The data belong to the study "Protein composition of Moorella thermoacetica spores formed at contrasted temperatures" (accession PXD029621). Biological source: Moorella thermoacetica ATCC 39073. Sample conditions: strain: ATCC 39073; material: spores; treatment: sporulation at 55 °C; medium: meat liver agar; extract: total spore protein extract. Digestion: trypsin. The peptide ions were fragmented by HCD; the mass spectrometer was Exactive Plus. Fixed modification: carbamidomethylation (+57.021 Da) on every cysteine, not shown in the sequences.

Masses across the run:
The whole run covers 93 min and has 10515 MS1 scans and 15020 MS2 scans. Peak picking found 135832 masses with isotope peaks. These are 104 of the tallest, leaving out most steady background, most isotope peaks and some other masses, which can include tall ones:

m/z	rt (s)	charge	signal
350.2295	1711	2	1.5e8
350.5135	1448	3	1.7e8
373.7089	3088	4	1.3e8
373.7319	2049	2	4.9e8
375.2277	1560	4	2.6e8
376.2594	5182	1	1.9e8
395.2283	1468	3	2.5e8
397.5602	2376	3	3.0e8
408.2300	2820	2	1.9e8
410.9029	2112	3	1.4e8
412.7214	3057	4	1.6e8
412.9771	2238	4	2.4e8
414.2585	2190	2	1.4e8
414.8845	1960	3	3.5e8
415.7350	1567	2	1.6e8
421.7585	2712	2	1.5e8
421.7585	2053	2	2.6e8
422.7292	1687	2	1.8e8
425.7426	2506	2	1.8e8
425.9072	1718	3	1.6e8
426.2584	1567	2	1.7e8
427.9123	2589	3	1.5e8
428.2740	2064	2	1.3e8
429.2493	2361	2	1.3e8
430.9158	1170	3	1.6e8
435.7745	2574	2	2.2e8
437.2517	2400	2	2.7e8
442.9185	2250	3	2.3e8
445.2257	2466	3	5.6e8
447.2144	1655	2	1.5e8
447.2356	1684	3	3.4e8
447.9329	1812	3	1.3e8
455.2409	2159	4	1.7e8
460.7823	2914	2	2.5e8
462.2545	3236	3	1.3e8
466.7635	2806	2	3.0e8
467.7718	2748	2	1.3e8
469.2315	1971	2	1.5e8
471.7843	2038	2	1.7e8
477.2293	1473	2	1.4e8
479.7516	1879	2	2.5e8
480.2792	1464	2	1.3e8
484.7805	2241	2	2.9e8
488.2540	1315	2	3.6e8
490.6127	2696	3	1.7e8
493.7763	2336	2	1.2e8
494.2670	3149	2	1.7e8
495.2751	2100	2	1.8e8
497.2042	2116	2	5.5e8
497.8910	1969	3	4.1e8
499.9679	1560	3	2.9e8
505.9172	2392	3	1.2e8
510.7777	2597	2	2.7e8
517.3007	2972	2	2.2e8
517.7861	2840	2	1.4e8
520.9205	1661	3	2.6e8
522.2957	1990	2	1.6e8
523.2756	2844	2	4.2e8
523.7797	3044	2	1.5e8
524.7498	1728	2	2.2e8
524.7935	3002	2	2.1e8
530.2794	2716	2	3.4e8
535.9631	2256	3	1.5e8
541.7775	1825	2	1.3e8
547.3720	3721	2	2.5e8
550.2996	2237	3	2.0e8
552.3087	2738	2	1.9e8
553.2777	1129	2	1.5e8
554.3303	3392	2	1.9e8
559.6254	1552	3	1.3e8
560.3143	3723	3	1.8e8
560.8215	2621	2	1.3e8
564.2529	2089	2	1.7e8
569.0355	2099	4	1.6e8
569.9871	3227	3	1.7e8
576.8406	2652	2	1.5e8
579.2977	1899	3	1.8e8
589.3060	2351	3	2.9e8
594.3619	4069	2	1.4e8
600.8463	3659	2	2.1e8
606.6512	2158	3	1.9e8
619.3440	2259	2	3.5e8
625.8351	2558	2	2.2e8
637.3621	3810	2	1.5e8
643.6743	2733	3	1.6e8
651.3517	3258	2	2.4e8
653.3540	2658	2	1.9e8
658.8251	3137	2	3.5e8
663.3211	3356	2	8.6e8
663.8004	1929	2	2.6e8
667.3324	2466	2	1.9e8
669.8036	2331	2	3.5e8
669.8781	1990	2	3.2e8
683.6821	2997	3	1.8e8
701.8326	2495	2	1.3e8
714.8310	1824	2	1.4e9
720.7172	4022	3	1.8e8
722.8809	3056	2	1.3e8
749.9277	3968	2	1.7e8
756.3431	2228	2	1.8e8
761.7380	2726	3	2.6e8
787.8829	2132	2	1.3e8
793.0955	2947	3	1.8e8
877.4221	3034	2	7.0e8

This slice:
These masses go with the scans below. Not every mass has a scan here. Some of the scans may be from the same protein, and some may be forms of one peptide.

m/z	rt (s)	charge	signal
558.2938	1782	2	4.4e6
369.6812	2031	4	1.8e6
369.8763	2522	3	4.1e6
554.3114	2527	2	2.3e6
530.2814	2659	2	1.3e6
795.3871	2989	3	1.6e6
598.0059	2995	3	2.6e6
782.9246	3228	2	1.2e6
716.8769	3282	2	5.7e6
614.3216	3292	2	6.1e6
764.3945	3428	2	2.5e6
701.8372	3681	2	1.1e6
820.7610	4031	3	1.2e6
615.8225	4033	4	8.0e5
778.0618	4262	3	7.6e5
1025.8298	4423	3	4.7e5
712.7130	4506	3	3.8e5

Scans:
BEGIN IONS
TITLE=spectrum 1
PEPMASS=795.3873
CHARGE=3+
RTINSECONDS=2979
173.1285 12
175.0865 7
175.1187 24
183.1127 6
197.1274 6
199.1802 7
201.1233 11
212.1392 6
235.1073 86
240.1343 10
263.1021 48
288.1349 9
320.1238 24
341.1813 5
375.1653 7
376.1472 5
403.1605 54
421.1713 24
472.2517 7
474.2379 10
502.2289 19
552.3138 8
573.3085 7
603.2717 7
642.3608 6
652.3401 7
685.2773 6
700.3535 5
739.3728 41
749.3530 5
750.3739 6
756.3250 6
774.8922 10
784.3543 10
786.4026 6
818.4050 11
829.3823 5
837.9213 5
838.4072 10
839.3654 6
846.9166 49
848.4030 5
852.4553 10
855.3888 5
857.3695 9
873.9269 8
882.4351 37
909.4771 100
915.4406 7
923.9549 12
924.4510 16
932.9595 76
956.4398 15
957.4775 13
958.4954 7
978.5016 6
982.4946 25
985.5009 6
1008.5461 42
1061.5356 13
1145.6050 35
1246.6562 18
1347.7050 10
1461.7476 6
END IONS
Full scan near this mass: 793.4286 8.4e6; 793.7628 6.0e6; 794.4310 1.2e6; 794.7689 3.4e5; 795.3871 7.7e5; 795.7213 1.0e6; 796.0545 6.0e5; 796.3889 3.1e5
Ions assigned: 175.1187 = y(1), 652.3401 = y(5), 739.3728 = y(6), 852.4553 = y(7), 909.4771 = y(8), 1008.5461 = y(9), 1145.6050 = y(10), 573.3085 = y(10) 2+, 1246.6562 = y(11), 1347.7050 = y(12), 1461.7476 = y(13), 774.8922 = y(14) 2+, 818.4050 = y(15) 2+, 846.9166 = y(16) 2+, 882.4351 = y(17) 2+, 932.9595 = y(18) 2+, 982.4946 = y(19) 2+, 1061.5356 = y(21) 2+, 263.1021 = b(2), 320.1238 = b(3), 421.1713 = b(4), 749.3530 = b(8), 472.2517 = y(4)-NH3, 838.4072 = y(16)-NH3 2+, 873.9269 = y(17)-NH3 2+, 923.9549 = y(18)-H2O 2+, 924.4510 = y(18)-NH3 2+, 403.1605 = b(4)-H2O, 502.2289 = b(5)-H2O, 603.2717 = b(6)-H2O, 235.1073 = a(2), 173.1285 = int. TV-CO, 183.1127 = int. TV-H2O, 201.1233 = int. TV
Call: DFGTVTAGSSNTTHVGISYNSLR (0.99)
Source protein: Glutamate synthase (NADPH) GltB2 subunit (Moth_1179, Q2RJ96)

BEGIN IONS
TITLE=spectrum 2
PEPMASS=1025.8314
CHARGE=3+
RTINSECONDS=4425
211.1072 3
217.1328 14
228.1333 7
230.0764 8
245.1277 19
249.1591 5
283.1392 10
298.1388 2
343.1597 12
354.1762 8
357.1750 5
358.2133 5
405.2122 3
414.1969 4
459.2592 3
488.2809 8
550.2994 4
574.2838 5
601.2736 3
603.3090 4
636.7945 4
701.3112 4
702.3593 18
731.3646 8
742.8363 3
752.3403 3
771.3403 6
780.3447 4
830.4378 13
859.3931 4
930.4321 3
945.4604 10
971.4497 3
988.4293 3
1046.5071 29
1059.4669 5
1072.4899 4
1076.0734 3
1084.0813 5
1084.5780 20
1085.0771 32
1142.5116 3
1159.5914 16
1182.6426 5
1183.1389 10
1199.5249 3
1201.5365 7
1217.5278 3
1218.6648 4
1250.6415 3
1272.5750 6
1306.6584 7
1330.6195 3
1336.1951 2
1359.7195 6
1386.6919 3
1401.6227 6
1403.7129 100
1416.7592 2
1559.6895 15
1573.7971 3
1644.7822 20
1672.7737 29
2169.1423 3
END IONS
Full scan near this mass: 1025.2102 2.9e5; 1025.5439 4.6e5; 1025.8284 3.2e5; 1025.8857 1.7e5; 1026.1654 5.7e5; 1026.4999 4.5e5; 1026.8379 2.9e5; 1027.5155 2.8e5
Ions assigned: 488.2809 = y(4), 603.3090 = y(5), 731.3646 = y(6), 830.4378 = y(7), 945.4604 = y(8), 1046.5071 = y(9), 1159.5914 = y(10), 1306.6584 = y(11), 1403.7129 = y(12), 702.3593 = y(12) 2+, 230.0764 = b(2), 343.1597 = b(3), 414.1969 = b(4), 971.4497 = b(9), 1072.4899 = b(10), 1201.5365 = b(11), 601.2736 = b(11) 2+, 1272.5750 = b(12), 636.7945 = b(12) 2+, 1401.6227 = b(13), 701.3112 = b(13) 2+, 1559.6895 = b(15), 780.3447 = b(15) 2+, 1672.7737 = b(16), 1386.6919 = y(12)-NH3, 742.8363 = b(14)-H2O 2+, 771.3403 = b(15)-H2O 2+, 1644.7822 = a(16), 217.1328 = int. PF-CO, 228.1333 = int. VQ, 245.1277 = int. PF, 358.2133 = int. IPF, 459.2592 = int. PFIT, 574.2838 = int. PFITD
Call: NDIASANRETEAETGIPFITDVQDELAR (0.99)
Source protein: Glutamate synthase (NADPH) GltB2 subunit (Moth_1179, Q2RJ96)

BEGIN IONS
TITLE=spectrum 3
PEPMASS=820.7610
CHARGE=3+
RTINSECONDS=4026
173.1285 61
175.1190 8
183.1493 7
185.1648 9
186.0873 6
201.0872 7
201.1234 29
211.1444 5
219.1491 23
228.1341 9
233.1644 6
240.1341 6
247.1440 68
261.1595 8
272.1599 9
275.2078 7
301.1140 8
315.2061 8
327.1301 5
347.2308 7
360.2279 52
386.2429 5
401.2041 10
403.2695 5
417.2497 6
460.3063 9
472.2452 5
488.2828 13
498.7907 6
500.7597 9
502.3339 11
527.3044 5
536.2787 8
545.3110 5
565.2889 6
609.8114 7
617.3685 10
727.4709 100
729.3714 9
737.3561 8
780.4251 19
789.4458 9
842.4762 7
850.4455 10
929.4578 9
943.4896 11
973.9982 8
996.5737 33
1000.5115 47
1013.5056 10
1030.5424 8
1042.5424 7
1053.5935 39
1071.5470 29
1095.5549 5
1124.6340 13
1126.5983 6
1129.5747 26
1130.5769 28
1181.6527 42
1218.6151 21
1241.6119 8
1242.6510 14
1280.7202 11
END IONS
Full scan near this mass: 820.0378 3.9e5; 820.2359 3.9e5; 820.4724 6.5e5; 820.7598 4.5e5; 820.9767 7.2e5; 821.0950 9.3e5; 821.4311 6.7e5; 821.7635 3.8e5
Ions assigned: 275.2078 = y(2), 403.2695 = y(3), 502.3339 = y(4), 617.3685 = y(5), 780.4251 = y(6), 943.4896 = y(7), 472.2452 = y(7) 2+, 1071.5470 = y(9), 536.2787 = y(9) 2+, 1218.6151 = y(10), 609.8114 = y(10) 2+, 973.9982 = y(17) 2+, 1030.5424 = y(18) 2+, 1130.5769 = y(20) 2+, 201.1234 = b(2), 272.1599 = b(3), 401.2041 = b(4), 1129.5747 = b(11), 565.2889 = b(11) 2+, 1242.6510 = b(12), 386.2429 = y(3)-NH3, 173.1285 = a(2)
Call: TVAELGTKAEEIFAGYYDVQKK (0.99)
Source protein: Glutamate synthase (NADPH) GltB2 subunit (Moth_1179, Q2RJ96)

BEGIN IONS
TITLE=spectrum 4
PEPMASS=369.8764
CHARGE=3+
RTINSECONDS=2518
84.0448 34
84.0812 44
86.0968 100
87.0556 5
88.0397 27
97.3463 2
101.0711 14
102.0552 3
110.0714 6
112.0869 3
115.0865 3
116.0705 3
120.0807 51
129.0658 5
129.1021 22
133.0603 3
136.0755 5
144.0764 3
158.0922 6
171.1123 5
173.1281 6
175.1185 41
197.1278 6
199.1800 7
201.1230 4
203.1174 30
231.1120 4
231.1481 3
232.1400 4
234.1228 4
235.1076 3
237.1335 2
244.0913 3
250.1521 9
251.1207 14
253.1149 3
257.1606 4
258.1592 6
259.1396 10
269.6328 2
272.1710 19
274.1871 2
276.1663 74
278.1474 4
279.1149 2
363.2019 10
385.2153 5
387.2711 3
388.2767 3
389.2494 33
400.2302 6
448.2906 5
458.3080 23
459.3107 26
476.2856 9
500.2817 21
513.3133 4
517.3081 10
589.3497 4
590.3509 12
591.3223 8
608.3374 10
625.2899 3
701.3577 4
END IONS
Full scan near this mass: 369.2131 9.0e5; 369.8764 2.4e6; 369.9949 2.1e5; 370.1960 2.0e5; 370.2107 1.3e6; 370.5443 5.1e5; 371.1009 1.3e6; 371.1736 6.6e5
Ions assigned: 175.1185 = y(1), 389.2494 = y(3), 517.3081 = y(4), 276.1663 = b(2), 363.2019 = b(3), 476.2856 = b(4), 158.0922 = y(1)-NH3, 500.2817 = y(4)-NH3, 250.1521 = y(4)-H2O 2+, 258.1592 = b(2)-H2O, 701.3577 = b(6)-H2O, 448.2906 = a(4), 173.1281 = int. SL-CO, 201.1230 = int. SL, 235.1076 = int. FS, 244.0913 = int. DQ, 84.0448 = Q-NH3 immonium, 84.0812 = K-NH3 immonium, 86.0968 = L/I immonium, 88.0397 = D immonium, 101.0711 = Q immonium, 112.0869 = R-NH3 immonium, 120.0807 = F immonium
Call: KFSLDQITR (0.99)
Source protein: Glutamate synthase (NADPH) GltB2 subunit (Moth_1179, Q2RJ96)

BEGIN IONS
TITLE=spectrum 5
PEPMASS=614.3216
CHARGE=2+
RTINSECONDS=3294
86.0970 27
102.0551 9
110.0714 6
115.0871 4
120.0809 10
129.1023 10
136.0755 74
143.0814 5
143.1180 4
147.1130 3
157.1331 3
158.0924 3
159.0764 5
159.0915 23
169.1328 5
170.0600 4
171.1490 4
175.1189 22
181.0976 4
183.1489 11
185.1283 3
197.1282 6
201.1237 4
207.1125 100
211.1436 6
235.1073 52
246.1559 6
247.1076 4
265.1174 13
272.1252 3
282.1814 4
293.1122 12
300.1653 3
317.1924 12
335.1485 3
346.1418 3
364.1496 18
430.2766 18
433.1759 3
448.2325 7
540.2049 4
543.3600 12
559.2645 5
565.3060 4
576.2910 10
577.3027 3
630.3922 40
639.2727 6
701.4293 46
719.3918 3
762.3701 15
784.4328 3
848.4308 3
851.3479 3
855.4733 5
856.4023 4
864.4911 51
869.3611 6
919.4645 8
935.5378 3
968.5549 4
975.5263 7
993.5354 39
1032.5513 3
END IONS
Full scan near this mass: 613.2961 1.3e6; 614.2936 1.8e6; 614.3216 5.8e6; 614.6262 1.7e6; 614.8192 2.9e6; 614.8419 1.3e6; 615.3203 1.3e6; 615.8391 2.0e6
Ions assigned: 175.1189 = y(1), 246.1559 = y(2), 317.1924 = y(3), 430.2766 = y(4), 543.3600 = y(5), 630.3922 = y(6), 701.4293 = y(7), 864.4911 = y(8), 993.5354 = y(9), 235.1073 = b(2), 364.1496 = b(3), 158.0924 = y(1)-NH3, 300.1653 = y(3)-NH3, 975.5263 = y(9)-H2O, 346.1418 = b(3)-H2O, 207.1125 = a(2), 115.0871 = int. AA-CO, 143.0814 = int. AA, 157.1331 = int. LA-CO, 159.0764 = int. AS, 185.1283 = int. LA, 201.1237 = int. SL, 265.1174 = int. YE-CO, 293.1122 = int. YE, 86.0970 = L/I immonium, 102.0551 = E immonium, 136.0755 = Y immonium
Call: AYEYASLLAAR (0.99)
Source protein: Glutamate synthase (NADPH) GltB2 subunit (Moth_1179, Q2RJ96)
Likely interfering peptide: DAESHVTEPLWQLCR (3+), giving 335.1485 = y(2), 448.2325 = y(3), 540.2049 = b(5), 576.2910 = y(4), 639.2727 = b(6), 762.3701 = y(5), 869.3611 = b(8)

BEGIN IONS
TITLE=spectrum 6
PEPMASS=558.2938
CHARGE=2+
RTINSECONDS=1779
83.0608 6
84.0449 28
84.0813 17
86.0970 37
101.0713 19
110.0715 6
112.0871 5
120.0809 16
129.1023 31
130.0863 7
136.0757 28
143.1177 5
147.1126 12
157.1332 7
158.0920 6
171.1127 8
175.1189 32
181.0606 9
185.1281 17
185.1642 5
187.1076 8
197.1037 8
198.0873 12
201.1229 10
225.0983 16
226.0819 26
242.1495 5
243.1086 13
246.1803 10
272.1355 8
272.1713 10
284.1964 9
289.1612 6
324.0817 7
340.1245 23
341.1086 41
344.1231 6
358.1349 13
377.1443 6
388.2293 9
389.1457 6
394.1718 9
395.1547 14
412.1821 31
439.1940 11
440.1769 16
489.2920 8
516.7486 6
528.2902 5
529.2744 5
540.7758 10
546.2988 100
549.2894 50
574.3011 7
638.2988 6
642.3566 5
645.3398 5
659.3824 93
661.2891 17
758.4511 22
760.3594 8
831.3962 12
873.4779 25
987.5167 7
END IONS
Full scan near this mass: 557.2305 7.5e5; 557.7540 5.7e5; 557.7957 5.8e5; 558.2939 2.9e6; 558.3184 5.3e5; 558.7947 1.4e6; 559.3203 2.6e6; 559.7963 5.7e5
Ions assigned: 175.1189 = y(1), 289.1612 = y(2), 388.2293 = y(3), 546.2988 = y(5), 659.3824 = y(6), 758.4511 = y(7), 873.4779 = y(8), 987.5167 = y(9), 243.1086 = b(2), 358.1349 = b(3), 158.0920 = y(1)-NH3, 272.1355 = y(2)-NH3, 528.2902 = y(5)-H2O, 529.2744 = y(5)-NH3, 642.3566 = y(6)-NH3, 225.0983 = b(2)-H2O, 226.0819 = b(2)-NH3, 340.1245 = b(3)-H2O, 341.1086 = b(3)-NH3, 439.1940 = b(4)-H2O, 440.1769 = b(4)-NH3, 101.0713 = a(1), 549.2894 = parent-H2O 2+, 143.1177 = int. LG-CO, 171.1127 = int. LG, 201.1229 = int. TV, 84.0449 = Q-NH3 immonium, 86.0970 = L/I immonium, 112.0871 = R-NH3 immonium
Call: QNDVLGTVNR (0.99)
Source protein: Glutamate synthase (NADPH) GltB2 subunit (Moth_1179, Q2RJ96)

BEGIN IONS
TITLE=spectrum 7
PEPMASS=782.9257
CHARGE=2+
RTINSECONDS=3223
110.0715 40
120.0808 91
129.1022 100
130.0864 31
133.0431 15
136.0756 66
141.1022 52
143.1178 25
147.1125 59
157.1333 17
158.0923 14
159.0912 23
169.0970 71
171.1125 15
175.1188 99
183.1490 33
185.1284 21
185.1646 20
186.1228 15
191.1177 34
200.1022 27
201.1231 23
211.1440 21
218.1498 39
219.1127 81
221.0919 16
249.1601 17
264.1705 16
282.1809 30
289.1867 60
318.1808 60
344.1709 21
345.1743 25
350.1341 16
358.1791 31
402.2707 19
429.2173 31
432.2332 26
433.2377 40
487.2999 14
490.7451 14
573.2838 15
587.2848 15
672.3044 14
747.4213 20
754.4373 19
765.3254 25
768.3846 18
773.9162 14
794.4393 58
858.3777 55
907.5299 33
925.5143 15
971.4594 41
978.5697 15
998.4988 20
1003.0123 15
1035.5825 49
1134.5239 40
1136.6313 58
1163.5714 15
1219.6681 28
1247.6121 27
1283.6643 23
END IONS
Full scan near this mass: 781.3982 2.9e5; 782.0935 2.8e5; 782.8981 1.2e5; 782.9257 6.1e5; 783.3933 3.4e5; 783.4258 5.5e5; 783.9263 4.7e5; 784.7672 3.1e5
Ions assigned: 147.1125 = y(1), 218.1498 = y(2), 289.1867 = y(3), 402.2707 = y(4), 794.4393 = y(8), 907.5299 = y(9), 978.5697 = y(10), 1035.5825 = y(11), 1136.6313 = y(12), 1283.6643 = y(13), 169.0970 = b(2), 282.1809 = b(3), 429.2173 = b(4), 587.2848 = b(6), 1163.5714 = b(12), 129.1022 = y(1)-H2O, 130.0864 = y(1)-NH3, 201.1231 = y(2)-NH3, 1219.6681 = y(13)-CH4SO, 264.1705 = b(3)-H2O, 998.4988 = b(11)-H2O, 141.1022 = a(2), 773.9162 = parent-H2O 2+, 358.1791 = int. PIM(+15.99), 120.0808 = F immonium
Call: APIM(+15.99)TGALGSTFIAAK (0.99)
Source protein: Glutamate synthase (NADPH) GltB2 subunit (Moth_1179, Q2RJ96)

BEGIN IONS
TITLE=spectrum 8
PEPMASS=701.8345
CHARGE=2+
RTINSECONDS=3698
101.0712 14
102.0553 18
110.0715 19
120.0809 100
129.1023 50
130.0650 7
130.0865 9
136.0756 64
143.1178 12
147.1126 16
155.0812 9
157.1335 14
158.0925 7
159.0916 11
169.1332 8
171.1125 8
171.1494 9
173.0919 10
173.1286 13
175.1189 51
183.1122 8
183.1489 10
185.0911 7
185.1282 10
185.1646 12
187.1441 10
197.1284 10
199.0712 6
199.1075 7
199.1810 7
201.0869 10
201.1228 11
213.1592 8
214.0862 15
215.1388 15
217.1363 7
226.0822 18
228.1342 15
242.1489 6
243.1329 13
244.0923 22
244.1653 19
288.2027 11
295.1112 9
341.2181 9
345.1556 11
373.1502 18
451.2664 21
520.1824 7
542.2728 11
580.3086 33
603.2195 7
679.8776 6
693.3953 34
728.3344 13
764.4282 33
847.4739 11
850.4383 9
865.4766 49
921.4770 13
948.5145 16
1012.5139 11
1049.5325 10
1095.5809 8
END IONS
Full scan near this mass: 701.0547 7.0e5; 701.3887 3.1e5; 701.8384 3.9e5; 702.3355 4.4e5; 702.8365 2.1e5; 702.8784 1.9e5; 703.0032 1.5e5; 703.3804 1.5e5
Ions assigned: 175.1189 = y(1), 288.2027 = y(2), 451.2664 = y(3), 580.3086 = y(4), 693.3953 = y(5), 764.4282 = y(6), 865.4766 = y(7), 1012.5139 = y(8), 244.0923 = b(2), 158.0925 = y(1)-NH3, 847.4739 = y(7)-H2O, 948.5145 = y(8)-CH4SO, 1095.5809 = y(9)-CH4SO, 226.0822 = b(2)-H2O, 373.1502 = b(3)-H2O, 520.1824 = b(4)-H2O, 102.0553 = a(1), 155.0812 = int. TA-H2O, 157.1335 = int. AI-CO, 173.0919 = int. TA, 185.1282 = int. AI, 215.1388 = int. IE-CO, 243.1329 = int. IE, 295.1112 = int. FM(+15.99), 120.0809 = F immonium, 136.0756 = Y immonium
Call: ENFM(+15.99)TAIEYLR (0.99)
Source protein: Glutamate synthase (NADPH) GltB2 subunit (Moth_1179, Q2RJ96)

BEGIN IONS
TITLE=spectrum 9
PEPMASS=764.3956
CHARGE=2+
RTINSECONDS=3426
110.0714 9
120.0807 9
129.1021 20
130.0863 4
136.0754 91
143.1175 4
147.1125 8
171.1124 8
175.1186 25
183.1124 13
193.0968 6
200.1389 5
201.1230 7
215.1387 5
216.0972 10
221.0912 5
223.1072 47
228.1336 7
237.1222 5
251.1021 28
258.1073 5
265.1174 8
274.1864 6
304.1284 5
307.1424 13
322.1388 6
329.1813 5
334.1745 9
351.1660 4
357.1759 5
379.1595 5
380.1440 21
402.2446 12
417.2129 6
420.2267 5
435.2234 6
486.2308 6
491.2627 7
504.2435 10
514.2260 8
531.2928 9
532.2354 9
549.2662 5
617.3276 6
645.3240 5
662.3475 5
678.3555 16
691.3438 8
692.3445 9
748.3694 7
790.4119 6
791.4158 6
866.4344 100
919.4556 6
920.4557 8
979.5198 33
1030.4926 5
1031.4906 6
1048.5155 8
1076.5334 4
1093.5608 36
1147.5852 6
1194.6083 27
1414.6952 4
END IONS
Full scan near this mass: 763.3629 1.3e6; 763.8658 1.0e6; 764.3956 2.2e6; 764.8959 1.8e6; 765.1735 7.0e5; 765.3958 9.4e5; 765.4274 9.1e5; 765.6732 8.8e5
Ions assigned: 175.1186 = y(1), 274.1864 = y(2), 402.2446 = y(3), 531.2928 = y(4), 678.3555 = y(5), 866.4344 = y(7), 979.5198 = y(8), 1093.5608 = y(9), 1194.6083 = y(10), 1414.6952 = y(12), 171.1124 = b(2), 334.1745 = b(3), 435.2234 = b(4), 549.2662 = b(5), 662.3475 = b(6), 1076.5334 = y(9)-NH3, 417.2129 = b(4)-H2O, 532.2354 = b(5)-NH3, 645.3240 = b(6)-NH3, 143.1175 = a(2), 193.0968 = int. GY-CO, 200.1389 = int. NL-CO, 215.1387 = int. LT, 216.0972 = int. TN, 221.0912 = int. GY, 228.1336 = int. NL, 237.1222 = int. YT-CO, 258.1073 = int. EQ, 265.1174 = int. YT, 304.1284 = int. GYT-H2O, 322.1388 = int. GYT, 329.1813 = int. TNL, 357.1759 = int. EQV, 379.1595 = int. YTN, 504.2435 = int. FEQV, 120.0807 = F immonium, 136.0754 = Y immonium
Call: LGYTNLTSFEQVR (0.99)
Source protein: Glutamate synthase (NADPH) GltB2 subunit (Moth_1179, Q2RJ96)
Likely interfering peptide: SYEVQEVAEALCK (2+), giving 147.1125 = y(1), 251.1021 = b(2), 307.1424 = y(2), 380.1440 = b(3), 420.2267 = y(3), 491.2627 = y(4), 691.3438 = y(6), 790.4119 = y(7), 919.4556 = y(8)

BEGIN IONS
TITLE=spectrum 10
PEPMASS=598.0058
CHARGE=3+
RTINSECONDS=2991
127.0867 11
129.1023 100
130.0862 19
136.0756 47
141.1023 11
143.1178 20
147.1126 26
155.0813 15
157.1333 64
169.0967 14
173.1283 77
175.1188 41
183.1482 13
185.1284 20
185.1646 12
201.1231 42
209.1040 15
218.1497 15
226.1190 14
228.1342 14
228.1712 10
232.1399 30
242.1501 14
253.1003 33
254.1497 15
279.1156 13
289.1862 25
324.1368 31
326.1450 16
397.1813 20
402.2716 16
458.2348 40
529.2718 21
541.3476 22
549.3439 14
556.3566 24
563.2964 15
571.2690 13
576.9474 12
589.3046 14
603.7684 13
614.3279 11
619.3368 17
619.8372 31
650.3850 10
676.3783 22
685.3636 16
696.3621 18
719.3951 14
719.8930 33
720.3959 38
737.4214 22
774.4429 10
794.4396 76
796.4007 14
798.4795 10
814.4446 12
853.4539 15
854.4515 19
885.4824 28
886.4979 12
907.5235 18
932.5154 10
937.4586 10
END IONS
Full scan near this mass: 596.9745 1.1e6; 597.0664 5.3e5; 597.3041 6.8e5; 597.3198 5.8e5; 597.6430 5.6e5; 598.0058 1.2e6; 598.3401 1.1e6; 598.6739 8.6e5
Compared with scan 7, the neutral mass is about 227.16 Da heavier. The peaks in common include that scan's y(1), y(2), y(3), y(4), y(8) and y(9). Moved by the same mass: that scan's b(6) to 814.4446 (b(8) here).
Ions assigned: 147.1126 = y(1), 218.1497 = y(2), 289.1862 = y(3), 402.2716 = y(4), 549.3439 = y(5), 650.3850 = y(6), 737.4214 = y(7), 794.4396 = y(8), 907.5235 = y(9), 228.1712 = b(2), 814.4446 = b(8), 885.4824 = b(9), 129.1023 = y(1)-H2O, 130.0862 = y(1)-NH3, 201.1231 = y(2)-NH3, 720.3959 = y(7)-NH3, 141.1023 = b(3)-H2O 2+, 563.2964 = b(12)-NH3 2+, 242.1501 = int. GAL
Call: VKAPIM(+15.99)TGALGSTFIAAK (0.99)
Source protein: Glutamate synthase (NADPH) GltB2 subunit (Moth_1179, Q2RJ96)

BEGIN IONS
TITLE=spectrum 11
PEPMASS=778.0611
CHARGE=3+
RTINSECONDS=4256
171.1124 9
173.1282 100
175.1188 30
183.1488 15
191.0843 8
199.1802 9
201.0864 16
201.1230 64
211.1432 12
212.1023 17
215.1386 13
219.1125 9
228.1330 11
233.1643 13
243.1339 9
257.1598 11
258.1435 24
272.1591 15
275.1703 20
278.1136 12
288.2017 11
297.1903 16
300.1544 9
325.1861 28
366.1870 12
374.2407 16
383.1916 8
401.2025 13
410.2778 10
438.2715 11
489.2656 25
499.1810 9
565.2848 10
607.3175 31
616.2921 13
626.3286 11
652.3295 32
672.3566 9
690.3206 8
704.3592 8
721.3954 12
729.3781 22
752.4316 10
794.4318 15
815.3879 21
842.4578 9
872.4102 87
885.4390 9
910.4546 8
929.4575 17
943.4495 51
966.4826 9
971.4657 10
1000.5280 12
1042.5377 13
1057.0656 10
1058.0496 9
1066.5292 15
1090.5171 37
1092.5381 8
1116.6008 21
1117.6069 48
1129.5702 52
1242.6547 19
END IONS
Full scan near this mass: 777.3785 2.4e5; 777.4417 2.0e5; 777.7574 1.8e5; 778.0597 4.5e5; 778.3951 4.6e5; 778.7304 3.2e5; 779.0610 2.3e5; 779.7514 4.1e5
Compared with scan 3, this peptide measures about 128.10 Da lighter. Shared peaks include that scan's b(2), b(3), b(4), b(11), b(11) 2+ and b(12). Shifted by that mass: that scan's y(3) to 275.1703 (y(2) here), y(4) to 374.2407 (y(3) here), y(5) to 489.2656 (y(4) here), y(6) to 652.3295 (y(5) here), y(7) to 815.3879 (y(6) here).
Ions assigned: 275.1703 = y(2), 374.2407 = y(3), 489.2656 = y(4), 652.3295 = y(5), 815.3879 = y(6), 872.4102 = y(7), 943.4495 = y(8), 1090.5171 = y(9), 966.4826 = y(17) 2+, 1066.5292 = y(19) 2+, 201.1230 = b(2), 272.1591 = b(3), 401.2025 = b(4), 672.3566 = b(7), 1000.5280 = b(10), 1129.5702 = b(11), 565.2848 = b(11) 2+, 1242.6547 = b(12), 257.1598 = y(2)-H2O, 258.1435 = y(2)-NH3, 383.1916 = b(4)-H2O, 971.4657 = b(18)-NH3 2+, 173.1282 = a(2), 171.1124 = int. VA, 201.0864 = int. AE, 215.1386 = int. EL-CO, 219.1125 = int. FA, 228.1330 = int. VQ, 243.1339 = int. EL, 300.1544 = int. VAE, 499.1810 = int. GYYD
Call: TVAELGTKAEEIFAGYYDVQK (0.99)
Source protein: Glutamate synthase (NADPH) GltB2 subunit (Moth_1179, Q2RJ96)

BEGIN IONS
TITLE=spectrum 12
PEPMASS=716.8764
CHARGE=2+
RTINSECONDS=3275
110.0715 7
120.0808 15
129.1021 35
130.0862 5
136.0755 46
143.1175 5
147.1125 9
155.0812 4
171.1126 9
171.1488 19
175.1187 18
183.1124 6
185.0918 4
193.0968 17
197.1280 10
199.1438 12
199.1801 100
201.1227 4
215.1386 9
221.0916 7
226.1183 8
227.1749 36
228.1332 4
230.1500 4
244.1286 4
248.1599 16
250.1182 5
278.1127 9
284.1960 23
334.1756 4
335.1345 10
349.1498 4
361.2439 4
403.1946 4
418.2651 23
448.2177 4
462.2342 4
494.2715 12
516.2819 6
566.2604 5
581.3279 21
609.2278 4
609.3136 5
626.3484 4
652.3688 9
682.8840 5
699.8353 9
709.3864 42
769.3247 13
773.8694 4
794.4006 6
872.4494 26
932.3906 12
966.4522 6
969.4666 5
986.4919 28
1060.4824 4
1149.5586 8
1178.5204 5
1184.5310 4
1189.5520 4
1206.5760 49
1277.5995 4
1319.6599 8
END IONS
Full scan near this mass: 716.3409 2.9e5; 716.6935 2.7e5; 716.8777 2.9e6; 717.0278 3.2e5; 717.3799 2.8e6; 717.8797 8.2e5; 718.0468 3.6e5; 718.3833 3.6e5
Ions assigned: 147.1125 = y(1), 248.1599 = y(2), 361.2439 = y(3), 418.2651 = y(4), 581.3279 = y(5), 652.3688 = y(6), 709.3864 = y(7), 872.4494 = y(8), 986.4919 = y(9), 1149.5586 = y(10), 1206.5760 = y(11), 1319.6599 = y(12), 227.1749 = b(2), 284.1960 = b(3), 129.1021 = y(1)-H2O, 130.0862 = y(1)-NH3, 230.1500 = y(2)-H2O, 969.4666 = y(9)-NH3, 1189.5520 = y(11)-NH3, 199.1801 = a(2), 143.1175 = int. LG-CO, 171.1126 = int. LG, 193.0968 = int. GY-CO, 197.1280 = int. LT-H2O, 215.1386 = int. LT, 221.0916 = int. GY, 250.1182 = int. YN-CO, 278.1127 = int. YN, 334.1756 = int. LGY, 335.1345 = int. GYN, 349.1498 = int. GAYG, 448.2177 = int. LGYN, 136.0755 = Y immonium
Call: ILGYNYGAYGLTK (0.99)
Source protein: Glutamate synthase (NADPH) GltB2 subunit (Moth_1179, Q2RJ96)

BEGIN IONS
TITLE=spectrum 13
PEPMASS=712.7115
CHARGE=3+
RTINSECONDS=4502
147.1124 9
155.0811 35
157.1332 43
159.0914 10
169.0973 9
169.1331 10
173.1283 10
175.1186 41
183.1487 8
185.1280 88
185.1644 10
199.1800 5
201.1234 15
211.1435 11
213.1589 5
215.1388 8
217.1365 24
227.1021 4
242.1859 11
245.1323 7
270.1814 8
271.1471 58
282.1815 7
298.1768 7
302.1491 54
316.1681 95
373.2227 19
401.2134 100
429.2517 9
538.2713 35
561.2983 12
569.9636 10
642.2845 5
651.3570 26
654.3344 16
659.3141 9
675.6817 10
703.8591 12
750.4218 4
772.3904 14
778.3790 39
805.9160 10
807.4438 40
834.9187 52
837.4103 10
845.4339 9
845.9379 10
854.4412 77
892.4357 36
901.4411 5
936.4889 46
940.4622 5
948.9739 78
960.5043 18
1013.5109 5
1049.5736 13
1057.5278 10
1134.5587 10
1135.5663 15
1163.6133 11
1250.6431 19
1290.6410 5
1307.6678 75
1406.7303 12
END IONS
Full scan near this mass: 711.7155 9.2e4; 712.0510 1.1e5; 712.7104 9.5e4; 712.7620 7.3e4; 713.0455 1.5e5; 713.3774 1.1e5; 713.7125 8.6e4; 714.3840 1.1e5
Ions assigned: 175.1186 = y(1), 401.2134 = y(3), 538.2713 = y(4), 651.3570 = y(5), 750.4218 = y(6), 807.4438 = y(7), 936.4889 = y(8), 1049.5736 = y(9), 1163.6133 = y(10), 1250.6431 = y(11), 1307.6678 = y(12), 654.3344 = y(12) 2+, 1406.7303 = y(13), 805.9160 = y(15) 2+, 854.4412 = y(16) 2+, 185.1280 = b(2), 316.1681 = b(3), 429.2517 = b(4), 1290.6410 = y(12)-NH3, 845.4339 = y(16)-H2O 2+, 157.1332 = a(2), 155.0811 = int. PG, 183.1487 = int. IP-CO, 185.1644 = int. VL-CO, 211.1435 = int. IP, 213.1589 = int. VL, 217.1365 = int. LM-CO, 227.1021 = int. PE, 245.1323 = int. LM, 270.1814 = int. GVL, 302.1491 = int. PGF, 845.9379 = y(16)-H2O 2+ isotope
Call: ALMIPGFVGSNIEGVLHPER (0.99)
Source protein: Glutamate synthase (NADPH) GltB2 subunit (Moth_1179, Q2RJ96)

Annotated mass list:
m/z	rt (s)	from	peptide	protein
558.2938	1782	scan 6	QNDVLGTVNR	Glutamate synthase (NADPH) GltB2 subunit (Q2RJ96)
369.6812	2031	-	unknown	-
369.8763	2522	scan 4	KFSLDQITR	Glutamate synthase (NADPH) GltB2 subunit (Q2RJ96)
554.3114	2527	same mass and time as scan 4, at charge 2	KFSLDQITR	Glutamate synthase (NADPH) GltB2 subunit (Q2RJ96)
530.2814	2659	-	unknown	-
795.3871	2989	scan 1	DFGTVTAGSSNTTHVGISYNSLR	Glutamate synthase (NADPH) GltB2 subunit (Q2RJ96)
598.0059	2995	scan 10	VKAPIM(+15.99)TGALGSTFIAAK	Glutamate synthase (NADPH) GltB2 subunit (Q2RJ96)
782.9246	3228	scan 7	APIM(+15.99)TGALGSTFIAAK	Glutamate synthase (NADPH) GltB2 subunit (Q2RJ96)
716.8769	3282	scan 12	ILGYNYGAYGLTK	Glutamate synthase (NADPH) GltB2 subunit (Q2RJ96)
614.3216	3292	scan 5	AYEYASLLAAR	Glutamate synthase (NADPH) GltB2 subunit (Q2RJ96)
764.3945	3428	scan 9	LGYTNLTSFEQVR	Glutamate synthase (NADPH) GltB2 subunit (Q2RJ96)
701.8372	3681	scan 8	ENFM(+15.99)TAIEYLR	Glutamate synthase (NADPH) GltB2 subunit (Q2RJ96)
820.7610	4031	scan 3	TVAELGTKAEEIFAGYYDVQKK	Glutamate synthase (NADPH) GltB2 subunit (Q2RJ96)
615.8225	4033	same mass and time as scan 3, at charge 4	TVAELGTKAEEIFAGYYDVQKK	Glutamate synthase (NADPH) GltB2 subunit (Q2RJ96)
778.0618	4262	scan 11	TVAELGTKAEEIFAGYYDVQK	Glutamate synthase (NADPH) GltB2 subunit (Q2RJ96)
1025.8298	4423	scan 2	NDIASANRETEAETGIPFITDVQDELAR	Glutamate synthase (NADPH) GltB2 subunit (Q2RJ96)
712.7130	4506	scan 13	ALMIPGFVGSNIEGVLHPER	Glutamate synthase (NADPH) GltB2 subunit (Q2RJ96)

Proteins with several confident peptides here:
- Scans 1, 2, 3, 4, 5, 6, 7, 8, 9, 10, 11, 12 and 13: 13 peptides of Glutamate synthase (NADPH) GltB2 subunit (Moth_1179, Q2RJ96). These scans cover residues 7-16, 53-88, 116-133, 279-302, 367-377, 415-434, 448-469 and 505-541 of its 546 residues.